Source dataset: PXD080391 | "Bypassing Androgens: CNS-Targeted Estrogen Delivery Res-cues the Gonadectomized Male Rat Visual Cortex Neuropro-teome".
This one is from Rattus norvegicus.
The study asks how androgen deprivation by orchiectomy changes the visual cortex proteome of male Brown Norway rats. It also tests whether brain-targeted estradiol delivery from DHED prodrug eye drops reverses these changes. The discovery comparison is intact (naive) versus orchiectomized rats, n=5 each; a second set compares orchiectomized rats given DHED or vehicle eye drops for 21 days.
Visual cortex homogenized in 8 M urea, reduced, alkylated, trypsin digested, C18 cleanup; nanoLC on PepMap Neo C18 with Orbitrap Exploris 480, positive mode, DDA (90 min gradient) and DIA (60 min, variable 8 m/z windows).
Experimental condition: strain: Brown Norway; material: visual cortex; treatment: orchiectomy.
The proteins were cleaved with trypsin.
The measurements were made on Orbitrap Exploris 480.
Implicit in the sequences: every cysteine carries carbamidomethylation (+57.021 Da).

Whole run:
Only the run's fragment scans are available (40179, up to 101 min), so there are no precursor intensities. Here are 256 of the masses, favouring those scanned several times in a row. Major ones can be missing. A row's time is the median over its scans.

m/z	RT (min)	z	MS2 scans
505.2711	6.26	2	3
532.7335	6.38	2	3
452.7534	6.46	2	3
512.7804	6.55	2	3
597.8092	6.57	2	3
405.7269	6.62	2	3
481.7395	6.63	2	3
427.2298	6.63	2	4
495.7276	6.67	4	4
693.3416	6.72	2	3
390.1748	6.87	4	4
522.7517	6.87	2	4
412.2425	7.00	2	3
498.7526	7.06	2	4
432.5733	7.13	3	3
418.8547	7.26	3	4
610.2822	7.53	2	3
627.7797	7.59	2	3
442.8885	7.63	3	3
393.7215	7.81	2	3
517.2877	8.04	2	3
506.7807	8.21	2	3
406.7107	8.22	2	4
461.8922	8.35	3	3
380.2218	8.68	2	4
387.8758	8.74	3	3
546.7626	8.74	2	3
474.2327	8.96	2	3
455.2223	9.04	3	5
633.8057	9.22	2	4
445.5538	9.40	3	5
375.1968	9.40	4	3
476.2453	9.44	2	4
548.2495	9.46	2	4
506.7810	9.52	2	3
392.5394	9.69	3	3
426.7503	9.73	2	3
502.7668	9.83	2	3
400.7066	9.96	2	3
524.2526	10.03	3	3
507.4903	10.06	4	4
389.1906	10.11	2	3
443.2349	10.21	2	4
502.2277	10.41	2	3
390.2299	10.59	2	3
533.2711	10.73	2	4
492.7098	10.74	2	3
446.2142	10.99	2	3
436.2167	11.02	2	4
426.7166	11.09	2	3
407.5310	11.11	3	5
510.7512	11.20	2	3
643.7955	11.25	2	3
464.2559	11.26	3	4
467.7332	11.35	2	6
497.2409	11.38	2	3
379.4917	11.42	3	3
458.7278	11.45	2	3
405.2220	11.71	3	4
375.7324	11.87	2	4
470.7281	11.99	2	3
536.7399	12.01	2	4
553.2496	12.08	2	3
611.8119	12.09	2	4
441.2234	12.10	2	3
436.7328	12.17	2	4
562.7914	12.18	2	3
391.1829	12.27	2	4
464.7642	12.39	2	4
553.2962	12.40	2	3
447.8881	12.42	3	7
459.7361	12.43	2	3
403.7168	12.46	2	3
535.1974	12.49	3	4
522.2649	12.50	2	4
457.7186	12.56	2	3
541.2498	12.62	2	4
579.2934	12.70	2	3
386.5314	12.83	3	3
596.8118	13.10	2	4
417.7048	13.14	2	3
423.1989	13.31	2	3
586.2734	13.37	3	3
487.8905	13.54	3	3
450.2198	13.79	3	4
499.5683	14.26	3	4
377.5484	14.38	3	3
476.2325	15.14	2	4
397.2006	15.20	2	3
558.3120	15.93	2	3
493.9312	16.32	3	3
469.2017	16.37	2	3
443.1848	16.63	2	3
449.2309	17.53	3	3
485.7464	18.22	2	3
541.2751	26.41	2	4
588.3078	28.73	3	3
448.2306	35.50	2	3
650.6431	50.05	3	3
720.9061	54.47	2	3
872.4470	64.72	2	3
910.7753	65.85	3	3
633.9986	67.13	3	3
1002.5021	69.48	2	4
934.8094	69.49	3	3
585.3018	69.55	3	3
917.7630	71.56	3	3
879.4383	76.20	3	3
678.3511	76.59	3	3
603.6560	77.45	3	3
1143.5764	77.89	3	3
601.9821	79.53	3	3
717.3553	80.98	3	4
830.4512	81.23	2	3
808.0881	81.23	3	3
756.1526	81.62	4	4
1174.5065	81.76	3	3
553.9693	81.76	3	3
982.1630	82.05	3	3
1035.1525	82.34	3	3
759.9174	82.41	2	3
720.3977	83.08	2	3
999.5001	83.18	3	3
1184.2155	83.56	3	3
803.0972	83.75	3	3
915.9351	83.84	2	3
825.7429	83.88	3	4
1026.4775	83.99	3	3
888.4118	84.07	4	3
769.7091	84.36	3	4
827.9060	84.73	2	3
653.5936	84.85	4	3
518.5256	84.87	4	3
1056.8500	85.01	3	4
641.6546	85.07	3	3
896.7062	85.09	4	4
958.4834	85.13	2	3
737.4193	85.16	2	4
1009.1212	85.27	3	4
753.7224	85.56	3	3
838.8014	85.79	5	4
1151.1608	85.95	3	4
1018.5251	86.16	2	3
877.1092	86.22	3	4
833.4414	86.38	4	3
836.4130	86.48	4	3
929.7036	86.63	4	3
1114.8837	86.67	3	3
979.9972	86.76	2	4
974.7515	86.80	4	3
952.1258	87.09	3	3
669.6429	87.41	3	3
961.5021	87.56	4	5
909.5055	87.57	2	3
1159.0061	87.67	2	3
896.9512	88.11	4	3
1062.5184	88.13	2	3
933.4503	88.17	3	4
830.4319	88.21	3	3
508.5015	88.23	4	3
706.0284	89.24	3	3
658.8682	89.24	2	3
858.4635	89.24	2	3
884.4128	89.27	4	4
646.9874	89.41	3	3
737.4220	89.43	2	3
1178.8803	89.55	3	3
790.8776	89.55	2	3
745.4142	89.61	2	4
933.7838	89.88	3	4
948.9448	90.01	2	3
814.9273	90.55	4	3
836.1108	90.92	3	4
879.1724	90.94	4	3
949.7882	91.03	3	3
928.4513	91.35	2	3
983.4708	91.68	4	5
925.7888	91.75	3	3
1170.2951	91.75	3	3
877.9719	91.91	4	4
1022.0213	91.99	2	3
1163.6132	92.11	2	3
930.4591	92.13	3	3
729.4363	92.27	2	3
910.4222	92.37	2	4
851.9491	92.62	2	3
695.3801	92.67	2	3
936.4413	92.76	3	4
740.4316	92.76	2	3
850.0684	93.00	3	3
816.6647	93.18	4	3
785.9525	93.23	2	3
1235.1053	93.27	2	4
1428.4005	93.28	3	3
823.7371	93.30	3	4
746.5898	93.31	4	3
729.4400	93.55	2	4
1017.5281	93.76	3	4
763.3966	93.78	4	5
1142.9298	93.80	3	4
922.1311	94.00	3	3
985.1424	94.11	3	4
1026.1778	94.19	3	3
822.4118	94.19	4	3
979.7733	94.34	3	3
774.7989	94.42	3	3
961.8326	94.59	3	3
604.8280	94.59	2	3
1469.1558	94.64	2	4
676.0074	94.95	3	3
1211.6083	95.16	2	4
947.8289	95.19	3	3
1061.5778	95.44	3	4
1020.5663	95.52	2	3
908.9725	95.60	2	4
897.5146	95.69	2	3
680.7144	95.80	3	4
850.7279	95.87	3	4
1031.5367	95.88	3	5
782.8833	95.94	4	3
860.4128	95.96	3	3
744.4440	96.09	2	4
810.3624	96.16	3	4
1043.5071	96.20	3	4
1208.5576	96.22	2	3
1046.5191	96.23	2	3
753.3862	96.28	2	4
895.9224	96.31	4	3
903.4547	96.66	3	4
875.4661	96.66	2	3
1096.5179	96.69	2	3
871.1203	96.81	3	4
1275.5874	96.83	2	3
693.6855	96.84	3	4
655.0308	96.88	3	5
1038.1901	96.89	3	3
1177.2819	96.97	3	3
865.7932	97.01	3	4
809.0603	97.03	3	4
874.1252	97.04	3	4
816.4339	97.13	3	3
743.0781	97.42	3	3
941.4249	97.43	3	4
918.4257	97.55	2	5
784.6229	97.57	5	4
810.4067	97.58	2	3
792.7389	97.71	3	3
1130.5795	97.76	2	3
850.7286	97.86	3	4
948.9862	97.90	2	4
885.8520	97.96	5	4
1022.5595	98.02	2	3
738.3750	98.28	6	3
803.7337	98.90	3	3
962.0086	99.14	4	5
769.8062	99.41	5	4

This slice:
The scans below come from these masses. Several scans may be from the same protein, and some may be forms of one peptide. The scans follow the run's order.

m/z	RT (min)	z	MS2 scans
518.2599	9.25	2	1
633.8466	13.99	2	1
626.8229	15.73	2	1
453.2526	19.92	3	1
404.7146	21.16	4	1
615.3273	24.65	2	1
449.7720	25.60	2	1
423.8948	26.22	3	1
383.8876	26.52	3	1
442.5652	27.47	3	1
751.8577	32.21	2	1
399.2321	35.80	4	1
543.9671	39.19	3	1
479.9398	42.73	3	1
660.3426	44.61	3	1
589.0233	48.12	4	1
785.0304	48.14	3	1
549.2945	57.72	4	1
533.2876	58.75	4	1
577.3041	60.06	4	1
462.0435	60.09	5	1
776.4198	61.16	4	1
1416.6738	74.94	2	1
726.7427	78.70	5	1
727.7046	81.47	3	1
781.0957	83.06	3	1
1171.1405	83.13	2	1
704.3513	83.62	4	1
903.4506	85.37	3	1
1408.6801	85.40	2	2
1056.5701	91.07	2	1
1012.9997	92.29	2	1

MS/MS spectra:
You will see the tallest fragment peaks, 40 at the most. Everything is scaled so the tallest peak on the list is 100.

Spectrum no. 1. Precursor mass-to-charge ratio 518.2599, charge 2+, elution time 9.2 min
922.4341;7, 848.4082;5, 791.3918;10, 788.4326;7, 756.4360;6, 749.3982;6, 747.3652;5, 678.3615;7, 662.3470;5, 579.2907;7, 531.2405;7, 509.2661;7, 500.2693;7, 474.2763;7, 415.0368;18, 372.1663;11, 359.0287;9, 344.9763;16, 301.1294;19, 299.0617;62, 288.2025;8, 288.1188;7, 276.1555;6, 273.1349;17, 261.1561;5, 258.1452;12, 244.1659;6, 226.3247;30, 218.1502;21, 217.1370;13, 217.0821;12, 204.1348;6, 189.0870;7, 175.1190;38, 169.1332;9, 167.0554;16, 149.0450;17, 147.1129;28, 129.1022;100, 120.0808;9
Peak annotations: y1 +K (147.1129); y2 +N (261.1561); y6 (662.3470); y7 +E (791.3918); y8 +M (922.4341); y1-H2O (129.1022); a2 (217.1370)
Proposed peptide: IMEKADSNK
Conf.: good, 90%
Not ruled out: none in contention

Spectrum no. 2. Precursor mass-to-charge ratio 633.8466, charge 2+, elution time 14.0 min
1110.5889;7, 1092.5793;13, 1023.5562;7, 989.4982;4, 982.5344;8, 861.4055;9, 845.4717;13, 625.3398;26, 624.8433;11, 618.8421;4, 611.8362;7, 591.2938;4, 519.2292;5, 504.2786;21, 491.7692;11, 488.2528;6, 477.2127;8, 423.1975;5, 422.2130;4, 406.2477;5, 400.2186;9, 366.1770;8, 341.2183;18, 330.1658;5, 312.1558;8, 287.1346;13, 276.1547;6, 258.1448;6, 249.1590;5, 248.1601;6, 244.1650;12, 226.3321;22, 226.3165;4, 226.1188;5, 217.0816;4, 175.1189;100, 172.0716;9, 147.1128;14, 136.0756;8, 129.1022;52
Peak annotations: y1 +K (147.1128); y2 +E (276.1547); y7 (845.4717); y8 +H (982.5344); y8++ (491.7692); b2 +GN (172.0716); b4 +IH (422.2130); y1-H2O (129.1022); y2-H2O (258.1448); precursor-H2O++ (624.8433)
Proposed peptide: GNIHAEKIQEK
Conf.: firm, 99%
Not ruled out: none in contention

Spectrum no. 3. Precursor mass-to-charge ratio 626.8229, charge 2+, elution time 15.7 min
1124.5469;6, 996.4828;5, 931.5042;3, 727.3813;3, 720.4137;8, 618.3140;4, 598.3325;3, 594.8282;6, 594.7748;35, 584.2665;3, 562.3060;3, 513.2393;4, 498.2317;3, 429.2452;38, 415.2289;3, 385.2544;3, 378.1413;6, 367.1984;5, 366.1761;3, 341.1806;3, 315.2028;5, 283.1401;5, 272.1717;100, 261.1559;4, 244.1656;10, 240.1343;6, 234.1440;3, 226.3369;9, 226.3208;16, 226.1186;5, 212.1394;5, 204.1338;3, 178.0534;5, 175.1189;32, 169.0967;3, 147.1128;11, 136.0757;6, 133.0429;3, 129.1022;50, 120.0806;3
Peak annotations: y1 +K (147.1128); y8 (996.4828); y9 +Q (1124.5469); y1-H2O (129.1022); b2-NH3 (240.1343); precursor-NH3++ (618.3140); imm. F (120.0806)
Proposed peptide: KQEMEAFNKK
Conf.: good, 90%
Not ruled out: none in contention

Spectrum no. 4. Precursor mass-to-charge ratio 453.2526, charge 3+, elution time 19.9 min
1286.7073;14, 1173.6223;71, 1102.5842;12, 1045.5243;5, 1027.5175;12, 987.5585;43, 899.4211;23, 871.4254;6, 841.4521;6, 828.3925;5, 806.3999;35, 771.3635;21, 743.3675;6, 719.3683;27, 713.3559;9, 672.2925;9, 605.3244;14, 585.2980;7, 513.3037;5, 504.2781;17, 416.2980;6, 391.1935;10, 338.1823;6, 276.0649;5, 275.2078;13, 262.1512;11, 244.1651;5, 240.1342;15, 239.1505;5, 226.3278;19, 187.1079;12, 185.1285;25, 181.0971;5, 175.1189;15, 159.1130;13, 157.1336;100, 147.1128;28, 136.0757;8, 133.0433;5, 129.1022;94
Peak annotations: y1 +K (147.1128); y2 +K (275.2078); y8 (987.5585); y9 +D (1102.5842); y10 +A (1173.6223); y11 +L (1286.7073); b2 +AL (185.1285); y1-H2O (129.1022); a2 (157.1336)
Proposed peptide: ALADEREAVQKK
Conf.: firm, 99%
Not ruled out: none in contention

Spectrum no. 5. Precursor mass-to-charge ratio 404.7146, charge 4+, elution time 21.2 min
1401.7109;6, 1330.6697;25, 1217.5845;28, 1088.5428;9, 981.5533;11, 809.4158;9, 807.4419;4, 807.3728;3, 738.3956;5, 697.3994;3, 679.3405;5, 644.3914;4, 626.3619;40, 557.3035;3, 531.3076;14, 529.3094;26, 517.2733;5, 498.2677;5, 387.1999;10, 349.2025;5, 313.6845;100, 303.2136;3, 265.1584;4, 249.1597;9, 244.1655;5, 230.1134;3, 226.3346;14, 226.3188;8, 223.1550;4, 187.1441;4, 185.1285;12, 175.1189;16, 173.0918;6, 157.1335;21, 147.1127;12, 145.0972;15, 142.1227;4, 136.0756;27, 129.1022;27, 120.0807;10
Peak annotations: y1 +R (175.1189); y2 +K (303.2136); y8 (1088.5428); y9 +E (1217.5845); y10 +L (1330.6697); y11 +A (1401.7109); a2 (187.1441)
Proposed peptide: LTALEERENEQKR
Conf.: firm, 99%
Not ruled out: none in contention

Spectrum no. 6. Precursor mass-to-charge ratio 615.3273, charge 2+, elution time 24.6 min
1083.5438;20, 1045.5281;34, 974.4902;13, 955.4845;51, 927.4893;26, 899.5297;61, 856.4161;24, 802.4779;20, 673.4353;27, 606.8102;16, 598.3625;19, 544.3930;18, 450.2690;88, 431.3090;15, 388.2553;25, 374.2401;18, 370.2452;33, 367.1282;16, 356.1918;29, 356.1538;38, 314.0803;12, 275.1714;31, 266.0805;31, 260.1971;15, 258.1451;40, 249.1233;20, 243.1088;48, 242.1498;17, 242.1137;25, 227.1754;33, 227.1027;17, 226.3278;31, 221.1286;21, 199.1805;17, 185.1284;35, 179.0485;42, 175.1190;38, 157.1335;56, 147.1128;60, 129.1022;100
Against scan 4, the neutral mass is about 128.10 Da lighter. Recurring here: scan 4's b2 and y1. Shifted by that mass: scan 4's y9 to 974.4902 (y8 here), y10 to 1045.5281 (y9 here).
Peak annotations: y1 +K (147.1128); y2 +Q (275.1714); y3 +V (374.2401); y8 (974.4902); y9 +A (1045.5281); b2 +AL (185.1284); b8 (856.4161); b9 +V (955.4845); b10 +Q (1083.5438); y1-H2O (129.1022); y2-NH3 (258.1451); a2 (157.1335); a9 (927.4893); precursor-NH3++ (606.8102)
Proposed peptide: ALADEREAVQK
Conf.: firm, 99%
Not ruled out: none in contention

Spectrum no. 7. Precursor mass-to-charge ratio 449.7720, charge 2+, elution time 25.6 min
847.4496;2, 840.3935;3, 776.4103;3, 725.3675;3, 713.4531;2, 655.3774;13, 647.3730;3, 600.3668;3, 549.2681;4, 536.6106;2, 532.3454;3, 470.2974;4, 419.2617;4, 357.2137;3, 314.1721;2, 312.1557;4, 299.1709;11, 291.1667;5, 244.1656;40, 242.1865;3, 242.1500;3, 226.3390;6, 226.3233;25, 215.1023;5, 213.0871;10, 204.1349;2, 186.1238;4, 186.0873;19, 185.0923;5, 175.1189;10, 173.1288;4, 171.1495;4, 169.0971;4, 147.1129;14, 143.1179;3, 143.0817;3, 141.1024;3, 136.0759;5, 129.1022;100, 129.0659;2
Peak annotations: y1 +K (147.1129); y2 +P (244.1656); y6 (713.4531); b2 +GQ (186.0873); b6 (655.3774); y1-H2O (129.1022); int DKI (357.2137); int DKIL (470.2974)
Proposed peptide: GQDKILPK
Conf.: good, 85%
Not ruled out: other [speculative, 15%]
Likely also present: LQAANAEDIKSGK/3 at m/z 448.91, with y2 (204.1349); b2 (242.1500); y3 (291.1667); y4 (419.2617); y5 (532.3454); y6 (647.3730); y7 (776.4103); y8 (847.4496)

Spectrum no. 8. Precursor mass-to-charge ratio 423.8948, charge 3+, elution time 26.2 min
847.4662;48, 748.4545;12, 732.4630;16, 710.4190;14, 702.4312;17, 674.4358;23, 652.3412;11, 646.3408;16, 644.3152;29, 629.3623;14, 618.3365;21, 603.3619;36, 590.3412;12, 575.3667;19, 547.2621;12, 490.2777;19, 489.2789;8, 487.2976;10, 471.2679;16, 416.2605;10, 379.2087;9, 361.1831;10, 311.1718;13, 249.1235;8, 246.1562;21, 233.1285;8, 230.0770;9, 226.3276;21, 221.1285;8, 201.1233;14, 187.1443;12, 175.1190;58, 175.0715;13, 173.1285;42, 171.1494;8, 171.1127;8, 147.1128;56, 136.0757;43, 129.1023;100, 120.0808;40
Peak annotations: y1 +R (175.1190); y2 +A (246.1562); y3 +D (361.1831); y4 +K (489.2789); y5 +Y (652.3412); b5 (471.2679); b6 +F (618.3365); a6 (590.3412); imm. F (120.0808); imm. Y (136.0757)
Proposed peptide: RGSLGFYKDAR
Conf.: firm, 99%
Not ruled out: none in contention

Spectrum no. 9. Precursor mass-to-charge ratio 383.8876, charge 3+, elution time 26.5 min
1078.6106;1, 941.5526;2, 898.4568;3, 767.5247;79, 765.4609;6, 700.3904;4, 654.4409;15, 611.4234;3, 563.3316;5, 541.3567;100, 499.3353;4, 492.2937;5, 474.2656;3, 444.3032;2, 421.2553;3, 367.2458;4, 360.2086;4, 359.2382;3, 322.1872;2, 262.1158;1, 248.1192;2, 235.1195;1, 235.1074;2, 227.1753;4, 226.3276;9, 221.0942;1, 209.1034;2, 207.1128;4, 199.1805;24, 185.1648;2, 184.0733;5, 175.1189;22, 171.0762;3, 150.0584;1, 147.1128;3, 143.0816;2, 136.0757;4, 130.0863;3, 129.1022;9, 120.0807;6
Peak annotations: y1 +R (175.1189); y3 +AL (359.2382); y4 +D (474.2656); y8 (941.5526); y9 +H (1078.6106); y9+++ (360.2086); b2 +AH (209.1034)
Proposed peptide: AHRPTLDALR
Conf.: good, 90%
Not ruled out: none in contention
Likely also present: SM[Oxidation]QSHAAVFR/3 at m/z 383.85, with y2 (322.1872); y3 (421.2553); y4 (492.2937); y5 (563.3316); y6 (700.3904)

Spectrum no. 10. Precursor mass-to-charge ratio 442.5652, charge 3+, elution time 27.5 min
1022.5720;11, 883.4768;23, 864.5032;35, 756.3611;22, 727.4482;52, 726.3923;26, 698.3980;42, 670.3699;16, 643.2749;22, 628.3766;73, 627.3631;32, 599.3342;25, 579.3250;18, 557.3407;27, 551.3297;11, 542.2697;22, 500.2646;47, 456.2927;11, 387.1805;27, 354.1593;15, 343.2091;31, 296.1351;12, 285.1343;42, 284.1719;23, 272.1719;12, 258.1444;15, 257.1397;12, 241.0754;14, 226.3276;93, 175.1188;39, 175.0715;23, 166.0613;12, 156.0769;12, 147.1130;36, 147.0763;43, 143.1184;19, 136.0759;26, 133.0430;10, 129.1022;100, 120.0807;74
Peak annotations: y1 +R (175.1188); y3 +PA (343.2091); y4 +L (456.2927); y5 +T (557.3407); y6 +A (628.3766); y7 +V (727.4482); y8 +H (864.5032); y10 +SA (1022.5720); b2 +SS (175.0715); a2 (147.0763); int SAH (296.1351)
Proposed peptide: SSESAHVATLPAR
Conf.: firm, 99%
Not ruled out: none in contention

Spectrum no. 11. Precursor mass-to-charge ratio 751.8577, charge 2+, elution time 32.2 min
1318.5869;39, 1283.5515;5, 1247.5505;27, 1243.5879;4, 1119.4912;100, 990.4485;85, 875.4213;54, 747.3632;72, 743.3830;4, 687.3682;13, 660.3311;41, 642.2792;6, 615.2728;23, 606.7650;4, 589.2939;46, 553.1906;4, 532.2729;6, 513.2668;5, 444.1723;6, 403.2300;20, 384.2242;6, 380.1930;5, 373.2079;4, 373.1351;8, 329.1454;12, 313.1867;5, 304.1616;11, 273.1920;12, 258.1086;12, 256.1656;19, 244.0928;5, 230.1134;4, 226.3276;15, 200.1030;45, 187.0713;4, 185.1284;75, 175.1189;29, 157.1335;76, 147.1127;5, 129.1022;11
Peak annotations: y1 +R (175.1189); y2 +E (304.1616); y3 +V (403.2300); y4 +E (532.2729); y5 +G (589.2939); y6 +A (660.3311); y7 +S (747.3632); y8 +Q (875.4213); y9 +D (990.4485); y10 +E (1119.4912); y11 +Q (1247.5505); y12 +A (1318.5869); b2 +AL (185.1284); b3 +A (256.1656); b4 +Q (384.2242); b5 +E (513.2668); y11-H2O++ (615.2728); a2 (157.1335); int GE (187.0713); int AQ (200.1030); int QE-CO (230.1134); int DQ (244.0928); int QE (258.1086); int LAQ (313.1867); int AQE (329.1454); int QED (373.1351); int AQED (444.1723)
Proposed peptide: ALAQEDQSAGEVER
Conf.: firm, 99%
Not ruled out: none in contention

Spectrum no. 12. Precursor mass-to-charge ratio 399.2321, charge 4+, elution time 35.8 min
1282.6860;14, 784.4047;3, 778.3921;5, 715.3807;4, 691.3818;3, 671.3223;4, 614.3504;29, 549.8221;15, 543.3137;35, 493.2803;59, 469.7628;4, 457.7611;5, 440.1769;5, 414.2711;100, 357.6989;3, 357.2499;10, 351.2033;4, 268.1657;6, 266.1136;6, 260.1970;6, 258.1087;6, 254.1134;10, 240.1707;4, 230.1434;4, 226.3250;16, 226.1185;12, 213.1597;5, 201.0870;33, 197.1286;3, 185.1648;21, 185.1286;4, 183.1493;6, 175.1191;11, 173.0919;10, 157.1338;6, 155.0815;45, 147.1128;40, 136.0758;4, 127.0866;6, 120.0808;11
Peak annotations: y1 +R (175.1191); y7++ (469.7628); y10 +SEK (1282.6860); y11++ +V (691.3818); b2 +VL (213.1597); a2 (185.1648)
Proposed peptide: VLVSEKLEDLHRR
Conf.: good, 90%
Not ruled out: none in contention

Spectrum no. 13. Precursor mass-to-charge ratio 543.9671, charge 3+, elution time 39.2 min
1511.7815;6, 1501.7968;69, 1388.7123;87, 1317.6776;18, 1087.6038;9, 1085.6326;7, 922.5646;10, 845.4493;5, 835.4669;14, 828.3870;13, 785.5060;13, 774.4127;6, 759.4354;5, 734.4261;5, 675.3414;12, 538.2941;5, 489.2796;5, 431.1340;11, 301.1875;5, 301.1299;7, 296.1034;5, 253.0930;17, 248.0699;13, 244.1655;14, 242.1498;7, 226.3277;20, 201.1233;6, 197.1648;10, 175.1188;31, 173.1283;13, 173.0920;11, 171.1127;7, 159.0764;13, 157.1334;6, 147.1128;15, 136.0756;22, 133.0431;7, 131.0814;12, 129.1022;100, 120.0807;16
Peak annotations: y1 +R (175.1188); y7 (759.4354); y12 (1317.6776); y13 +A (1388.7123); y14 +L (1501.7968); precursor-NH3+++ (538.2941); int LAG (242.1498)
Proposed peptide: KLAGTERDLEAISAR
Conf.: good, 90%
Not ruled out: none in contention

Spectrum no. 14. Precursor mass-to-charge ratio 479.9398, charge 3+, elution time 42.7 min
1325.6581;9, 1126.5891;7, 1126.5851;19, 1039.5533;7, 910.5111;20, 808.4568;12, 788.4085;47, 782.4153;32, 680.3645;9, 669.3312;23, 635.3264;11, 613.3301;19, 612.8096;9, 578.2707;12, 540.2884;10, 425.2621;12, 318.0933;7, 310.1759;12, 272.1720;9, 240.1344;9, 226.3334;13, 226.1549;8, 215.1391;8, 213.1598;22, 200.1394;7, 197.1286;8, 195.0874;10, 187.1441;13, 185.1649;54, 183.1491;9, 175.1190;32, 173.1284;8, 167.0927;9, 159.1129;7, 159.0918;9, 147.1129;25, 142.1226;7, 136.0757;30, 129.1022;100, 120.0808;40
Compared with scan 12, this peptide measures about 156.10 Da lighter. Shared peaks include that scan's b2 and y1. Moved by the same mass, divided by the ion's charge: that scan's y10 to 1126.5851 (y9 here), y11++ to 613.3301 (y10++ here).
Peak annotations: y1 +R (175.1190); y3 +LH (425.2621); y4 +D (540.2884); y5 +E (669.3312); y6 +L (782.4153); y7 +K (910.5111); y8 +E (1039.5533); y9 +S (1126.5851); y10++ +V (613.3301); b2 +VL (213.1598); a2 (185.1649)
Proposed peptide: VLVSEKLEDLHR
Conf.: firm, 99%
Not ruled out: none in contention

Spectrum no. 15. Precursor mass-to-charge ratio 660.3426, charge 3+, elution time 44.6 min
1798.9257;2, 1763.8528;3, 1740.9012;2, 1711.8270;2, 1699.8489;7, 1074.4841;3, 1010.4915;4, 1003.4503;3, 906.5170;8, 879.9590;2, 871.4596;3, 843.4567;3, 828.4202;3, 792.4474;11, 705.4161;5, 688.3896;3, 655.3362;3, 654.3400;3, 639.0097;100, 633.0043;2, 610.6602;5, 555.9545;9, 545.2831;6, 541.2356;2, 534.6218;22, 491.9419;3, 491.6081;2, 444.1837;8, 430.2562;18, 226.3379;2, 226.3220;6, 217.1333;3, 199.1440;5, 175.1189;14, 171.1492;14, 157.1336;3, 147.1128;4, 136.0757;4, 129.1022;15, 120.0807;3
Peak annotations: y1 +R (175.1189); y6 (705.4161); y7 +S (792.4474); y14+++ (555.9545); b2 +VV (199.1440); b8 (1003.4503); b9 +A (1074.4841); y6-NH3 (688.3896); y15-NH3 (1763.8528); b9-CH4SO (1010.4915); b16-CH4SO (1740.9012); a2 (171.1492); precursor-CH4SO+++ (639.0097); precursor-H2O+++ (654.3400); imm. F (120.0807)
Proposed peptide: VVDEREQM[Oxidation]AISGGFIRR
Conf.: good, 90%
Not ruled out: none in contention

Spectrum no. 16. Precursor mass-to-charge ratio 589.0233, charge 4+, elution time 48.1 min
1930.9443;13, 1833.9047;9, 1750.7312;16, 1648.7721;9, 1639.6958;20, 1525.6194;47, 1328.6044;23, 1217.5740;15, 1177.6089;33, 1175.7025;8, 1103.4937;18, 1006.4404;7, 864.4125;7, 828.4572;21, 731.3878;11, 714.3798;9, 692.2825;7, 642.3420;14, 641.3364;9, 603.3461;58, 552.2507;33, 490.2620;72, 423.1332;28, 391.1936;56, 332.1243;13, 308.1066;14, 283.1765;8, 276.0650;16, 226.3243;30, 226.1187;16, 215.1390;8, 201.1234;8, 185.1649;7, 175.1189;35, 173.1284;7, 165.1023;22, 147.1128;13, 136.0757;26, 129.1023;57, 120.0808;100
Peak annotations: y1 +R (175.1189); y3 +SE (391.1936); y4 +V (490.2620); y5 +L (603.3461); y7 +PQ (828.4572); y13 (1648.7721); y15 +GK (1833.9047); y16 +P (1930.9443); b2 +FC (308.1066); b3 +D (423.1332); b12 (1525.6194); b14 +PQ (1750.7312); y6-NH3 (714.3798); int PQ (226.1187); int CD (276.0650); int PGK (283.1765); int PGKEYR (731.3878); imm. F (120.0808); imm. Y (136.0757)
Proposed peptide: FCDPGKEYRPCDPQLVSER
Conf.: firm, 99%
Not ruled out: none in contention

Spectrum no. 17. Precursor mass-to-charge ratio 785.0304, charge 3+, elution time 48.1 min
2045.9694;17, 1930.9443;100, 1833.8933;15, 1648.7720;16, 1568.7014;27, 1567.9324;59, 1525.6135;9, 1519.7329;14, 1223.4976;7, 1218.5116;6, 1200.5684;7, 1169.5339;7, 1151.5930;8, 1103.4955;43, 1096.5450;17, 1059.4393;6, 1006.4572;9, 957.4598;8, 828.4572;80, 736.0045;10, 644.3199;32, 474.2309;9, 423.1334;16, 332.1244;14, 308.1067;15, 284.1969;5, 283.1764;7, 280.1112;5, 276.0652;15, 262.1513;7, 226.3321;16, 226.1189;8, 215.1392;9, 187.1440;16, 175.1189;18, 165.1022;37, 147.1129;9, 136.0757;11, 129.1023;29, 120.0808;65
The same neutral mass as scan 16, in a different charge state and at about the same time. Recurring here: scan 16's b2, b3, b12, y1, y7, y13, y15 and y16.
Peak annotations: y1 +R (175.1189); y7 (828.4572); y10 +PCD (1200.5684); y12 +YR (1519.7329); y13 +E (1648.7720); y15 +GK (1833.8933); y16 +P (1930.9443); y16+++ (644.3199); y17 +D (2045.9694); y18+++ +C (736.0045); b2 +FC (308.1067); b3 +D (423.1334); b12 (1525.6135); y16-NH3++ (957.4598); a2 (280.1112); int PQ (226.1189); int CD (276.0652); int PGK (283.1764); imm. F (120.0808); imm. Y (136.0757)
Proposed peptide: FCDPGKEYRPCDPQLVSER
Conf.: firm, 99%
Not ruled out: none in contention

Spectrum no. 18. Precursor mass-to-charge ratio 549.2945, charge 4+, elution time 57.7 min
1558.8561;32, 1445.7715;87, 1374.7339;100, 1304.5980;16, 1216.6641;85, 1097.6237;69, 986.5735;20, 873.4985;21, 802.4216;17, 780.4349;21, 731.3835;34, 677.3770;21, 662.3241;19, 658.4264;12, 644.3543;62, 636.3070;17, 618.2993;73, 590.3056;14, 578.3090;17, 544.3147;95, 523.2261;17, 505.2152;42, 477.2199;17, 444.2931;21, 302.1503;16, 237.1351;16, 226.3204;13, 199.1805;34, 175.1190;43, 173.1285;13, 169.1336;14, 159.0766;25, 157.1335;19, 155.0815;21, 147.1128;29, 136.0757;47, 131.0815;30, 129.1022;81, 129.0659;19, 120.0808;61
Peak annotations: y1 +R (175.1190); y4 +GVL (444.2931); y6 +LT (658.4264); y9 +GRD (986.5735); y10++ +T (544.3147); y11 +E (1216.6641); y12++ +A (644.3543); y13 +S (1374.7339); y14 +A (1445.7715); y15 +L (1558.8561); b4 (523.2261); b5 +L (636.3070); b4-H2O (505.2152); b5-H2O (618.2993); b6-H2O (731.3835); b7-H2O (802.4216); int AS-CO (131.0815); int AS (159.0766)
Proposed peptide: EQQHLLASAETGRDLTGVLR
Conf.: firm, 99%
Not ruled out: none in contention

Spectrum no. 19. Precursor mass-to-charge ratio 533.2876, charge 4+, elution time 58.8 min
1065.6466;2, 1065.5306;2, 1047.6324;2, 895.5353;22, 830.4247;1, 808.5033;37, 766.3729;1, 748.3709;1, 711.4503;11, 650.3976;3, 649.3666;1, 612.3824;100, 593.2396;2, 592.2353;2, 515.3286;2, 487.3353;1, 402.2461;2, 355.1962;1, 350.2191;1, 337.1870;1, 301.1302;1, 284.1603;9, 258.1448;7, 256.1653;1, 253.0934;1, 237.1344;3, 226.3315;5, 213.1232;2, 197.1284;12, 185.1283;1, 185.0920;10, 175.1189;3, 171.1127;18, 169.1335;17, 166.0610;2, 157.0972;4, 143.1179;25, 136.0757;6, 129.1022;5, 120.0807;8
Peak annotations: y1 +R (175.1189); y5 (612.3824); y7-H2O (808.5033); int GI-CO (143.1179); int VP-CO (169.1335); int GI (171.1127); int VP (197.1284); int DH (253.0934)
Proposed peptide: TSVIQGIHTDHDTLQLVPR
Conf.: tentative, 60%
Not ruled out: other [tentative, 40%]

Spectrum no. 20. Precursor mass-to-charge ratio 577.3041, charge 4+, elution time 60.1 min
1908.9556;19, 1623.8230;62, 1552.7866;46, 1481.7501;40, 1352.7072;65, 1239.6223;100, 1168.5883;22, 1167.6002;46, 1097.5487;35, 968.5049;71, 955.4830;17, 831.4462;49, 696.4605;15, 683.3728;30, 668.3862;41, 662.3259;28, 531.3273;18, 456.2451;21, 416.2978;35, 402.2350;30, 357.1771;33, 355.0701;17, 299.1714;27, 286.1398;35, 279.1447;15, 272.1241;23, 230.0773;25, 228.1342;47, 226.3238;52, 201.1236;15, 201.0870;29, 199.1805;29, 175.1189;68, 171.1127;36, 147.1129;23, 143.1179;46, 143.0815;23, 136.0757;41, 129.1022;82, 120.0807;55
Peak annotations: y1 +R (175.1189); y3 +IK (416.2978); y4 +D (531.3273); y5 +H (668.3862); y6 +Y (831.4462); y7 +H (968.5049); y8 +E (1097.5487); y9 +A (1168.5883); y10 +A (1239.6223); y11 +L (1352.7072); y12 +E (1481.7501); y13 +A (1552.7866); y14 +A (1623.8230); y17 +DAV (1908.9556); b2 +VQ (228.1342); b3 +A (299.1714); b7 (683.3728); int AA (143.0815); int AV-CO (143.1179); int AV (171.1127); int AE (201.0870); int AAE (272.1241); int AVD (286.1398); int AVDA (357.1771); imm. Y (136.0757)
Proposed peptide: VQAVDAVAAELAAEHYHDIKR
Conf.: firm, 99%
Not ruled out: none in contention

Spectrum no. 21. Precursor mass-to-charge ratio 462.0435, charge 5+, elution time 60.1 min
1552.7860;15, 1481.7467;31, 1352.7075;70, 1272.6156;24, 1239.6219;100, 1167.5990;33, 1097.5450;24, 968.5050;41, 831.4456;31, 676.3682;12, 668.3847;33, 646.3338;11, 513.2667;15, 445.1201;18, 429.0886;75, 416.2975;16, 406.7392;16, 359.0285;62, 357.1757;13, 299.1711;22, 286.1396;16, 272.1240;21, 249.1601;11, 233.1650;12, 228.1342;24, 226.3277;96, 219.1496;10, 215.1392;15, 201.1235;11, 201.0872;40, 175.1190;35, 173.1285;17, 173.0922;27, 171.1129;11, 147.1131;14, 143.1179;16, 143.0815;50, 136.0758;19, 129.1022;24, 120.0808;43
The same neutral mass as scan 20, in a different charge state and at about the same time. Shared peaks include that scan's y5, y6, y7, y8, y10, y11, y12 and y13.
Peak annotations: y1 +R (175.1190); y3 +IK (416.2975); y5 +HD (668.3847); y6 +Y (831.4456); y7 +H (968.5050); y8 +E (1097.5450); y10 +AA (1239.6219); y11 +L (1352.7075); y12 +E (1481.7467); y13 +A (1552.7860); b2 +VQ (228.1342); b3 +A (299.1711); b5 +VD (513.2667); int AA (143.0815); int AV-CO (143.1179); int AV (171.1129); int AE-CO (173.0922); int AE (201.0872); int AAE (272.1240); int AVD (286.1396); int AVDA (357.1757); imm. Y (136.0758)
Proposed peptide: VQAVDAVAAELAAEHYHDIKR
Conf.: firm, 99%
Not ruled out: none in contention

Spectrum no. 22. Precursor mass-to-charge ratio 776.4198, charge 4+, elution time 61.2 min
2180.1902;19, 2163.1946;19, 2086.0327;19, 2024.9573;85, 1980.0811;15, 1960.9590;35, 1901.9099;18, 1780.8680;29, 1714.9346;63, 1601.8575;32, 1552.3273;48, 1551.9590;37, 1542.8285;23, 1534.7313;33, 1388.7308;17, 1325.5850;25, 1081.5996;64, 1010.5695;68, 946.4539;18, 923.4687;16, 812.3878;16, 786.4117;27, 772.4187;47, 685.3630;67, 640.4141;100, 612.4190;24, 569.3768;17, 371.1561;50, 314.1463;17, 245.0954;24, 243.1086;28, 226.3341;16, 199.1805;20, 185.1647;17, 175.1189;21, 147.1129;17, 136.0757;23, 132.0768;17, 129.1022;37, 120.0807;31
Peak annotations: y1 +R (175.1189); y6 (685.3630); y7 +T (786.4117); y8 +H (923.4687); b12 (1388.7308); b15 +AAA (1601.8575); b16 +L (1714.9346); b19 +PPA (1980.0811); b21 +LS (2180.1902); b21-H2O++ (1081.5996)
Proposed peptide: AHRPTLDALREQAAALPPALSHTPEVQGR
Conf.: good, 90%
Not ruled out: none in contention
Likely also present: RVIISAPSADAPMFVM[Oxidation]GVNHEKYDNSLK/4 at m/z 777.14, with y1 (147.1129); b5 (569.3768); b6 (640.4141); b10 (1010.5695); y17 (2024.9573)

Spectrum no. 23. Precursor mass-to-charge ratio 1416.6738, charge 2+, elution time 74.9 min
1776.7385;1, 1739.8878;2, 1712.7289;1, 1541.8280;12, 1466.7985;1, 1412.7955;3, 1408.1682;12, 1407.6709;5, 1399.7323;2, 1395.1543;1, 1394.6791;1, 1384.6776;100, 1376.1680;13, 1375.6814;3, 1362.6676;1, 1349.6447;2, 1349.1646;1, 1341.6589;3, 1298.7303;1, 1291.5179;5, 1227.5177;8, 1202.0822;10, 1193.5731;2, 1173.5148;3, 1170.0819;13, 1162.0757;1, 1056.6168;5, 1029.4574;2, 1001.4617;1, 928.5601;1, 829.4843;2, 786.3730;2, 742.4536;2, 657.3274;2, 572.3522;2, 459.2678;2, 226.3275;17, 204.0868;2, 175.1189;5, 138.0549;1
Peak annotations: y1 +R (175.1189); y4 +GNL (459.2678); y5 +I (572.3522); y7 +GI (742.4536); y8 +S (829.4843); y9 +V (928.5601); y10 +Q (1056.6168); y12 +LE (1298.7303); y13 +N (1412.7955); y14 +E (1541.8280); y21++ (1202.0822); b6 (657.3274); b7 +E (786.3730); b9 +NE (1029.4574); b11 +M[Oxidation]D (1291.5179); b15 (1776.7385); y16-CH4SO (1739.8878); y21-CH4SO++ (1170.0819); y21-NH3++ (1193.5731); b11-CH4SO (1227.5177); b15-CH4SO (1712.7289); a9 (1001.4617); precursor-CH4SO++ (1384.6776); precursor-H2O++ (1407.6709); precursor-NH3++ (1408.1682)
Proposed peptide: VTNDARENEM[Oxidation]DENLEQVSGIIGNLR
Conf.: firm, 99%
Not ruled out: none in contention

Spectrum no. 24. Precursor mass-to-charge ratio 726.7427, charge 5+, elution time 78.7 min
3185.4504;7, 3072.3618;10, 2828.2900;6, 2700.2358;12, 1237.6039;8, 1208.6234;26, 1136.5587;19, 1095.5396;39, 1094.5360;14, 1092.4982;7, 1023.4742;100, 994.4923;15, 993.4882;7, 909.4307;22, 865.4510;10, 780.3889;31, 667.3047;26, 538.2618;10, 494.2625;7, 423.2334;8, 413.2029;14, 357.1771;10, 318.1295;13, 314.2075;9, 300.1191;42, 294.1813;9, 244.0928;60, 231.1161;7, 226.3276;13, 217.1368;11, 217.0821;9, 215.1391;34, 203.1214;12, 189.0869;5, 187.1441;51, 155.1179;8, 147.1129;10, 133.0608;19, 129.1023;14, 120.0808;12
Peak annotations: y1 +K (147.1129); y9 (1092.4982); y23 (2700.2358); y24 +Q (2828.2900); y26 +DE (3072.3618); y27 +L (3185.4504); b2 +TL (215.1391); b3 +V (314.2075); y1-H2O (129.1023); a2 (187.1441); int QLD (357.1771)
Proposed peptide: TLVMLDEQGEQLDRVEEGMNHINQDMKEAEK
Conf.: good, 90%
Not ruled out: none in contention

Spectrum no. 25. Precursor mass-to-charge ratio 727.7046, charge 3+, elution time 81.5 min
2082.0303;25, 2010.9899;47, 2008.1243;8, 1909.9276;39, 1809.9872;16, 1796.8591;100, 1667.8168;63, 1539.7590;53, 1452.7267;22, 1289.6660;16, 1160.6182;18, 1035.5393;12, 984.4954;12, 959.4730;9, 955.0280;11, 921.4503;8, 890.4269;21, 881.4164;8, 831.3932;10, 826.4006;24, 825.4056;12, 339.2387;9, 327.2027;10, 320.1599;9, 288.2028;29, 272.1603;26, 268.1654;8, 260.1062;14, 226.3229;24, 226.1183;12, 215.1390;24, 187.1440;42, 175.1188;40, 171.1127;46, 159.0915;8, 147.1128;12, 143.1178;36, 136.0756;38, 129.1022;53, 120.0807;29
Peak annotations: y1 +R (175.1188); y10 (1160.6182); y11 +E (1289.6660); y12 +Y (1452.7267); y13 +S (1539.7590); y14 +Q (1667.8168); y15 +E (1796.8591); y16 +L (1909.9276); y17 +T (2010.9899); y18 +A (2082.0303); b2 +VA (171.1127); b3 +T (272.1603); y8-NH3 (959.4730); y14-H2O++ (825.4056); y15-NH3++ (890.4269); a2 (143.1178); int TL-CO (187.1440); int TL (215.1390); imm. Y (136.0756)
Proposed peptide: VATLEQSYEALCELAATRR
Conf.: firm, 99%
Not ruled out: none in contention

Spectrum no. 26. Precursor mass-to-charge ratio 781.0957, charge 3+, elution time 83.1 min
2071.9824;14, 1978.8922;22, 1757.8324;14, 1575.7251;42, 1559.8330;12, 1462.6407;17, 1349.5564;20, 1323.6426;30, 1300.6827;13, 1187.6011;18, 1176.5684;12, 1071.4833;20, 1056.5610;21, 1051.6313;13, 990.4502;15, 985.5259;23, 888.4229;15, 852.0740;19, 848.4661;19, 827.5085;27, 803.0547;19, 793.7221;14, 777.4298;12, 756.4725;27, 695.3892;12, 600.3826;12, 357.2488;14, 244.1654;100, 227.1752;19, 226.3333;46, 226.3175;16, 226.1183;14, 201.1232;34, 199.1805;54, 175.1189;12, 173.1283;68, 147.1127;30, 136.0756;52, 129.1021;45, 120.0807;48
Peak annotations: y1 +R (175.1189); y5 (600.3826); y7 +GV (756.4725); y8 +A (827.5085); y20++ (1056.5610)
Proposed peptide: TKVIESTQDLGNDLAGVLALQR
Conf.: tentative, 60%
Not ruled out: other [tentative, 40%]
Likely also present: TVYGGGCSEMLMAHAVTMLASR/3 at m/z 781.36, with b2 (201.1232); y7 (777.4298); y8 (848.4661); y9 (985.5259); y11 (1187.6011); y12 (1300.6827); y19 (1978.8922)

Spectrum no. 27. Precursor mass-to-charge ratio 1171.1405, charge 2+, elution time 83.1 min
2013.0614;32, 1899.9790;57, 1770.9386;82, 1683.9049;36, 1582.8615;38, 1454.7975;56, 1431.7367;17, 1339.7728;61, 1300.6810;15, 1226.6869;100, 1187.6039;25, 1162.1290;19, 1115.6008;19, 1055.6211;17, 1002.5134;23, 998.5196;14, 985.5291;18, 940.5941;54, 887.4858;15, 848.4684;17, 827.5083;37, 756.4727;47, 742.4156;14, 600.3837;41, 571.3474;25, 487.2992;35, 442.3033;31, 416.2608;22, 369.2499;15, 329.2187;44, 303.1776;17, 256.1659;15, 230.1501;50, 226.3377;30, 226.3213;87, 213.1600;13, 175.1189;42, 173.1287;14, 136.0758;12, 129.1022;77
Peak annotations: y1 +R (175.1189); y2 +Q (303.1776); y3 +L (416.2608); y4 +A (487.2992); y5 +L (600.3837); y7 +GV (756.4727); y8 +A (827.5083); y9 +L (940.5941); y10 +D (1055.6211); y12 +GN (1226.6869); y13 +L (1339.7728); y14 +D (1454.7975); y15 +Q (1582.8615); y16 +T (1683.9049); y17 +S (1770.9386); y18 +E (1899.9790); y19 +I (2013.0614); b2 +TK (230.1501); b3 +V (329.2187); b4 +I (442.3033); b5 +E (571.3474); b8 +STQ (887.4858); b9 +D (1002.5134); b10 +L (1115.6008); y19-NH3++ (998.5196); precursor-H2O++ (1162.1290); int VI (213.1600)
Proposed peptide: TKVIESTQDLGNDLAGVLALQR
Conf.: firm, 99%
Not ruled out: none in contention
Likely also present: TVYGGGCSEMLMAHAVTMLASR/2 at m/z 1171.54, with y8 (848.4684); y9 (985.5291); y11 (1187.6039); y12 (1300.6810); y13 (1431.7367)

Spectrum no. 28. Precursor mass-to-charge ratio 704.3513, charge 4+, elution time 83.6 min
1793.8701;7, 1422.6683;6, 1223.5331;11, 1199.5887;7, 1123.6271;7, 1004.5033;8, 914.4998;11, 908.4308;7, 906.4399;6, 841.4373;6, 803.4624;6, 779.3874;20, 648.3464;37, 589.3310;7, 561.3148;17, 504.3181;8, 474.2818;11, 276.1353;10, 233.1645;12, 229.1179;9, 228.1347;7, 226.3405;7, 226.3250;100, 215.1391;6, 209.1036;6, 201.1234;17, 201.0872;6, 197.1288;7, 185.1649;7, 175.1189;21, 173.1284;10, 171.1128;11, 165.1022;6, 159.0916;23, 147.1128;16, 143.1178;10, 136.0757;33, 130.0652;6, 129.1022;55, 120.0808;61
Peak annotations: y1 +R (175.1189); y3 +WL (474.2818); y4 +S (561.3148); y5 +S (648.3464); y6 +M (779.3874); y7 +E (908.4308); y10 +DEA (1223.5331); y12 +AK (1422.6683); b2 +LG (171.1128); b8 (841.4373); b9 +Y (1004.5033); a2 (143.1178); int EA (201.0872); int FQ (276.1353); imm. F (120.0808); imm. Y (136.0757); imm. W (159.0916)
Proposed peptide: LGLQDGKEYLFQAKDEAEMSSWLR
Conf.: good, 90%
Not ruled out: none in contention

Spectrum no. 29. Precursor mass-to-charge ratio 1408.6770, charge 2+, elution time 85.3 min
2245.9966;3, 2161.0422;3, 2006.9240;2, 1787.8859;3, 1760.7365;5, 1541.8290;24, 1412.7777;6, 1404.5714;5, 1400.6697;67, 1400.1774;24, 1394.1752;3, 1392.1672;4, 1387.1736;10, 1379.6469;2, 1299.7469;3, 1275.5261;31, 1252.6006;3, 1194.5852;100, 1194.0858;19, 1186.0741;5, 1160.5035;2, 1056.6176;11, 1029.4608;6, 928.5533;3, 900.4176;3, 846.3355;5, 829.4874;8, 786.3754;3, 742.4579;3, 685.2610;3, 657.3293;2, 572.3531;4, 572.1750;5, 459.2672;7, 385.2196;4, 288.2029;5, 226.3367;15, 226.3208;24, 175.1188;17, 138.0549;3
Compared with scan 23, this peptide measures about 15.99 Da lighter. Recurring here: that scan's y4, y5, y7, y8, y9, y10, y13 and y14. Shifted by that mass, divided by the ion's charge: scan 23's b11 to 1275.5261, b15 to 1760.7365, y21++ to 1194.0858.
Peak annotations: y1 +R (175.1188); y2 +L (288.2029); y4 +GN (459.2672); y5 +I (572.3531); y7 +GI (742.4579); y8 +S (829.4874); y9 +V (928.5533); y10 +Q (1056.6176); y13 +NLE (1412.7777); y14 +E (1541.8290); y16 +MD (1787.8859); y21++ (1194.0858); b6 (657.3293); b7 +E (786.3754); b8 +N (900.4176); b9 +E (1029.4608); b10 +M (1160.5035); b11 +D (1275.5261); b12 +E (1404.5714); b15 +NLE (1760.7365); y3-NH3 (385.2196)
Proposed peptide: VTNDARENEMDENLEQVSGIIGNLR
Conf.: firm, 99%
Not ruled out: none in contention

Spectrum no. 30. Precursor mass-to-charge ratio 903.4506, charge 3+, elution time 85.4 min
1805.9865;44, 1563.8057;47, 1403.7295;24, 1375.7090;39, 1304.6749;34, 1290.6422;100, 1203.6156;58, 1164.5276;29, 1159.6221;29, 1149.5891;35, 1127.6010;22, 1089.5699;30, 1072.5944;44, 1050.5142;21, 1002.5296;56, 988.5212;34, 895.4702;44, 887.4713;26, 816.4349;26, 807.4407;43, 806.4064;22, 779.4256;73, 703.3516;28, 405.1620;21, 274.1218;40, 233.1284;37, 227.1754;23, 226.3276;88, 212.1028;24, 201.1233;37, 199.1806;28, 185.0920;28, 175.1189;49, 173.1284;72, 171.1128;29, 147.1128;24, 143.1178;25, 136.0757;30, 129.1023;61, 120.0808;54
Peak annotations: y1 +K (147.1128); y8 (988.5212); y9 +T (1089.5699); y23++ (1290.6422); y1-H2O (129.1023); imm. F (120.0808)
Proposed peptide: KLSQSLGQNSFGENETELKDINEK
Conf.: tentative, 60%
Not ruled out: other [tentative, 40%]

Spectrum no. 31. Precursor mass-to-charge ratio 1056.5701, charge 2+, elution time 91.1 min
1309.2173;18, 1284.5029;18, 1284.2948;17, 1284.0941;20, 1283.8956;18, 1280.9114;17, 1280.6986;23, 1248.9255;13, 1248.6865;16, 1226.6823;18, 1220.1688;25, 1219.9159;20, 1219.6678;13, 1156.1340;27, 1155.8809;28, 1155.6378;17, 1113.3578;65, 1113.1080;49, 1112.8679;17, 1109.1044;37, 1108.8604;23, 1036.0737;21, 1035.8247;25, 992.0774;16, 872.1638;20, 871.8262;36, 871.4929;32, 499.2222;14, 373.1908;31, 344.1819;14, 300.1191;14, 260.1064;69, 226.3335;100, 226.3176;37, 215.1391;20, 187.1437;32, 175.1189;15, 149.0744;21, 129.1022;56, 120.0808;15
Peak annotations: y1 +R (175.1189); y12 (1226.6823)
Proposed peptide: VIESTQDLGNDLAGVLALQR
Conf.: tentative, 60%
Not ruled out: other [tentative, 40%]

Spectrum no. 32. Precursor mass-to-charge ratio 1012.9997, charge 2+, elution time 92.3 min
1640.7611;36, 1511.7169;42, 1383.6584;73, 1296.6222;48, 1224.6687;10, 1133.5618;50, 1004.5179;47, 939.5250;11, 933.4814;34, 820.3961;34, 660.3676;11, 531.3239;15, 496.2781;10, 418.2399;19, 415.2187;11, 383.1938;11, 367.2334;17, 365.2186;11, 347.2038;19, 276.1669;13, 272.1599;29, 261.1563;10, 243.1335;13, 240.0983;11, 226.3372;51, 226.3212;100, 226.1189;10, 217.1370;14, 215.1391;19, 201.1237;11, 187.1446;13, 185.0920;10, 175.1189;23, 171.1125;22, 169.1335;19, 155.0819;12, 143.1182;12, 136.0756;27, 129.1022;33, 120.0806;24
Relative to scan 25, the neutral mass is about 156.11 Da lighter. Recurring here: scan 25's b2, b3 and y1. Moved by the same mass: scan 25's y10 to 1004.5179 (y9 here), y11 to 1133.5618 (y10 here), y12 to 1296.6222 (y11 here), y13 to 1383.6584 (y12 here), y14 to 1511.7169 (y13 here).
Peak annotations: y1 +R (175.1189); y2 +T (276.1669); y3 +A (347.2038); y4 +A (418.2399); y5 +L (531.3239); y6 +E (660.3676); y7 +C (820.3961); y8 +L (933.4814); y9 +A (1004.5179); y10 +E (1133.5618); y11 +Y (1296.6222); y12 +S (1383.6584); y13 +Q (1511.7169); y14 +E (1640.7611); b2 +VA (171.1125); b3 +T (272.1599); b4-H2O (367.2334); b5-H2O (496.2781); a2 (143.1182); int TL-CO (187.1446); int TL (215.1391); int LE (243.1335); int ATLE (415.2187); imm. Y (136.0756)
Proposed peptide: VATLEQSYEALCELAATR
Conf.: firm, 99%
Not ruled out: none in contention

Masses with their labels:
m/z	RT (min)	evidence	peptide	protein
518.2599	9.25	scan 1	IMEKADSNK	Snap25
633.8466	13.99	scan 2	GNIHAEKIQEK	Sptbn2
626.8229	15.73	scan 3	KQEMEAFNKK	Sptbn2
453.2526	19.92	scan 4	ALADEREAVQKK	Sptbn2
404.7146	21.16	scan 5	LTALEERENEQKR	Sptbn2
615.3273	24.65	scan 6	ALADEREAVQK	Sptbn2
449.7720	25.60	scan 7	GQDKILPK	Terb1
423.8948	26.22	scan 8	RGSLGFYKDAR	Sptbn2
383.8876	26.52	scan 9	AHRPTLDALR	Sptbn2
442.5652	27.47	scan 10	SSESAHVATLPAR	Sptbn2
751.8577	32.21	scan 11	ALAQEDQSAGEVER	Sptbn2
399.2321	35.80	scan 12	VLVSEKLEDLHRR	Sptbn2
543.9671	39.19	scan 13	KLAGTERDLEAISAR	Sptbn2
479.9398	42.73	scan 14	VLVSEKLEDLHR	Sptbn2
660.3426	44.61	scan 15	VVDEREQM[Oxidation]AISGGFIRR	Snap25
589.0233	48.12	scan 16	FCDPGKEYRPCDPQLVSER	Sptbn2
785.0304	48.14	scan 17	FCDPGKEYRPCDPQLVSER	Sptbn2
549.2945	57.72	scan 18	EQQHLLASAETGRDLTGVLR	Sptbn2
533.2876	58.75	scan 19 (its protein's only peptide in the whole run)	TSVIQGIHTDHDTLQLVPR (uncertain)	Lyrm7, if the peptide is right (rests on one peptide)
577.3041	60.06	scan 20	VQAVDAVAAELAAEHYHDIKR	Sptbn2
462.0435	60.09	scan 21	VQAVDAVAAELAAEHYHDIKR	Sptbn2
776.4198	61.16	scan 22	AHRPTLDALREQAAALPPALSHTPEVQGR	Sptbn2
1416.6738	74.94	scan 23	VTNDARENEM[Oxidation]DENLEQVSGIIGNLR	Snap25
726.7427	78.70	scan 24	TLVMLDEQGEQLDRVEEGMNHINQDMKEAEK	a variant or close relative of Snap25
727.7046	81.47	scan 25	VATLEQSYEALCELAATRR	Sptbn2
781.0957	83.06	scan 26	TKVIESTQDLGNDLAGVLALQR (uncertain)	Sptbn2, if the peptide is right
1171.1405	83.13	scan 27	TKVIESTQDLGNDLAGVLALQR	Sptbn2
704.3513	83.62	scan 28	LGLQDGKEYLFQAKDEAEMSSWLR	Sptbn2
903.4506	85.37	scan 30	KLSQSLGQNSFGENETELKDINEK (uncertain)	Terb1, if the peptide is right
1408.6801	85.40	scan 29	VTNDARENEMDENLEQVSGIIGNLR	Snap25
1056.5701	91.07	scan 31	VIESTQDLGNDLAGVLALQR (uncertain)	Sptbn2, if the peptide is right
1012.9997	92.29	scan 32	VATLEQSYEALCELAATR	Sptbn2

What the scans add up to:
- Scans 1, 15, 23, 24 and 29: 4 peptides of Synaptosomal-associated protein 25 (Snap25, P60881) or of its close relatives.
- Scans 2, 3, 4, 5, 6, 8, 9, 10, 11, 12, 13, 14, 16, 17, 18, 20, 21, 22, 25, 27, 28 and 32: 20 peptides of Spectrin beta chain, non-erythrocytic 2 (Sptbn2, Q9QWN8). These scans cover residues 50-61, 481-501, 597-634, 659-678, 798-826, 978-1014, 1242-1252, 1352-1364, 1448-1461, 2075-2087, 2199-2211, 2228-2237, 2252-2262 and 2298-2321 of its 2388 residues. Scans 26 and 31 may belong here too.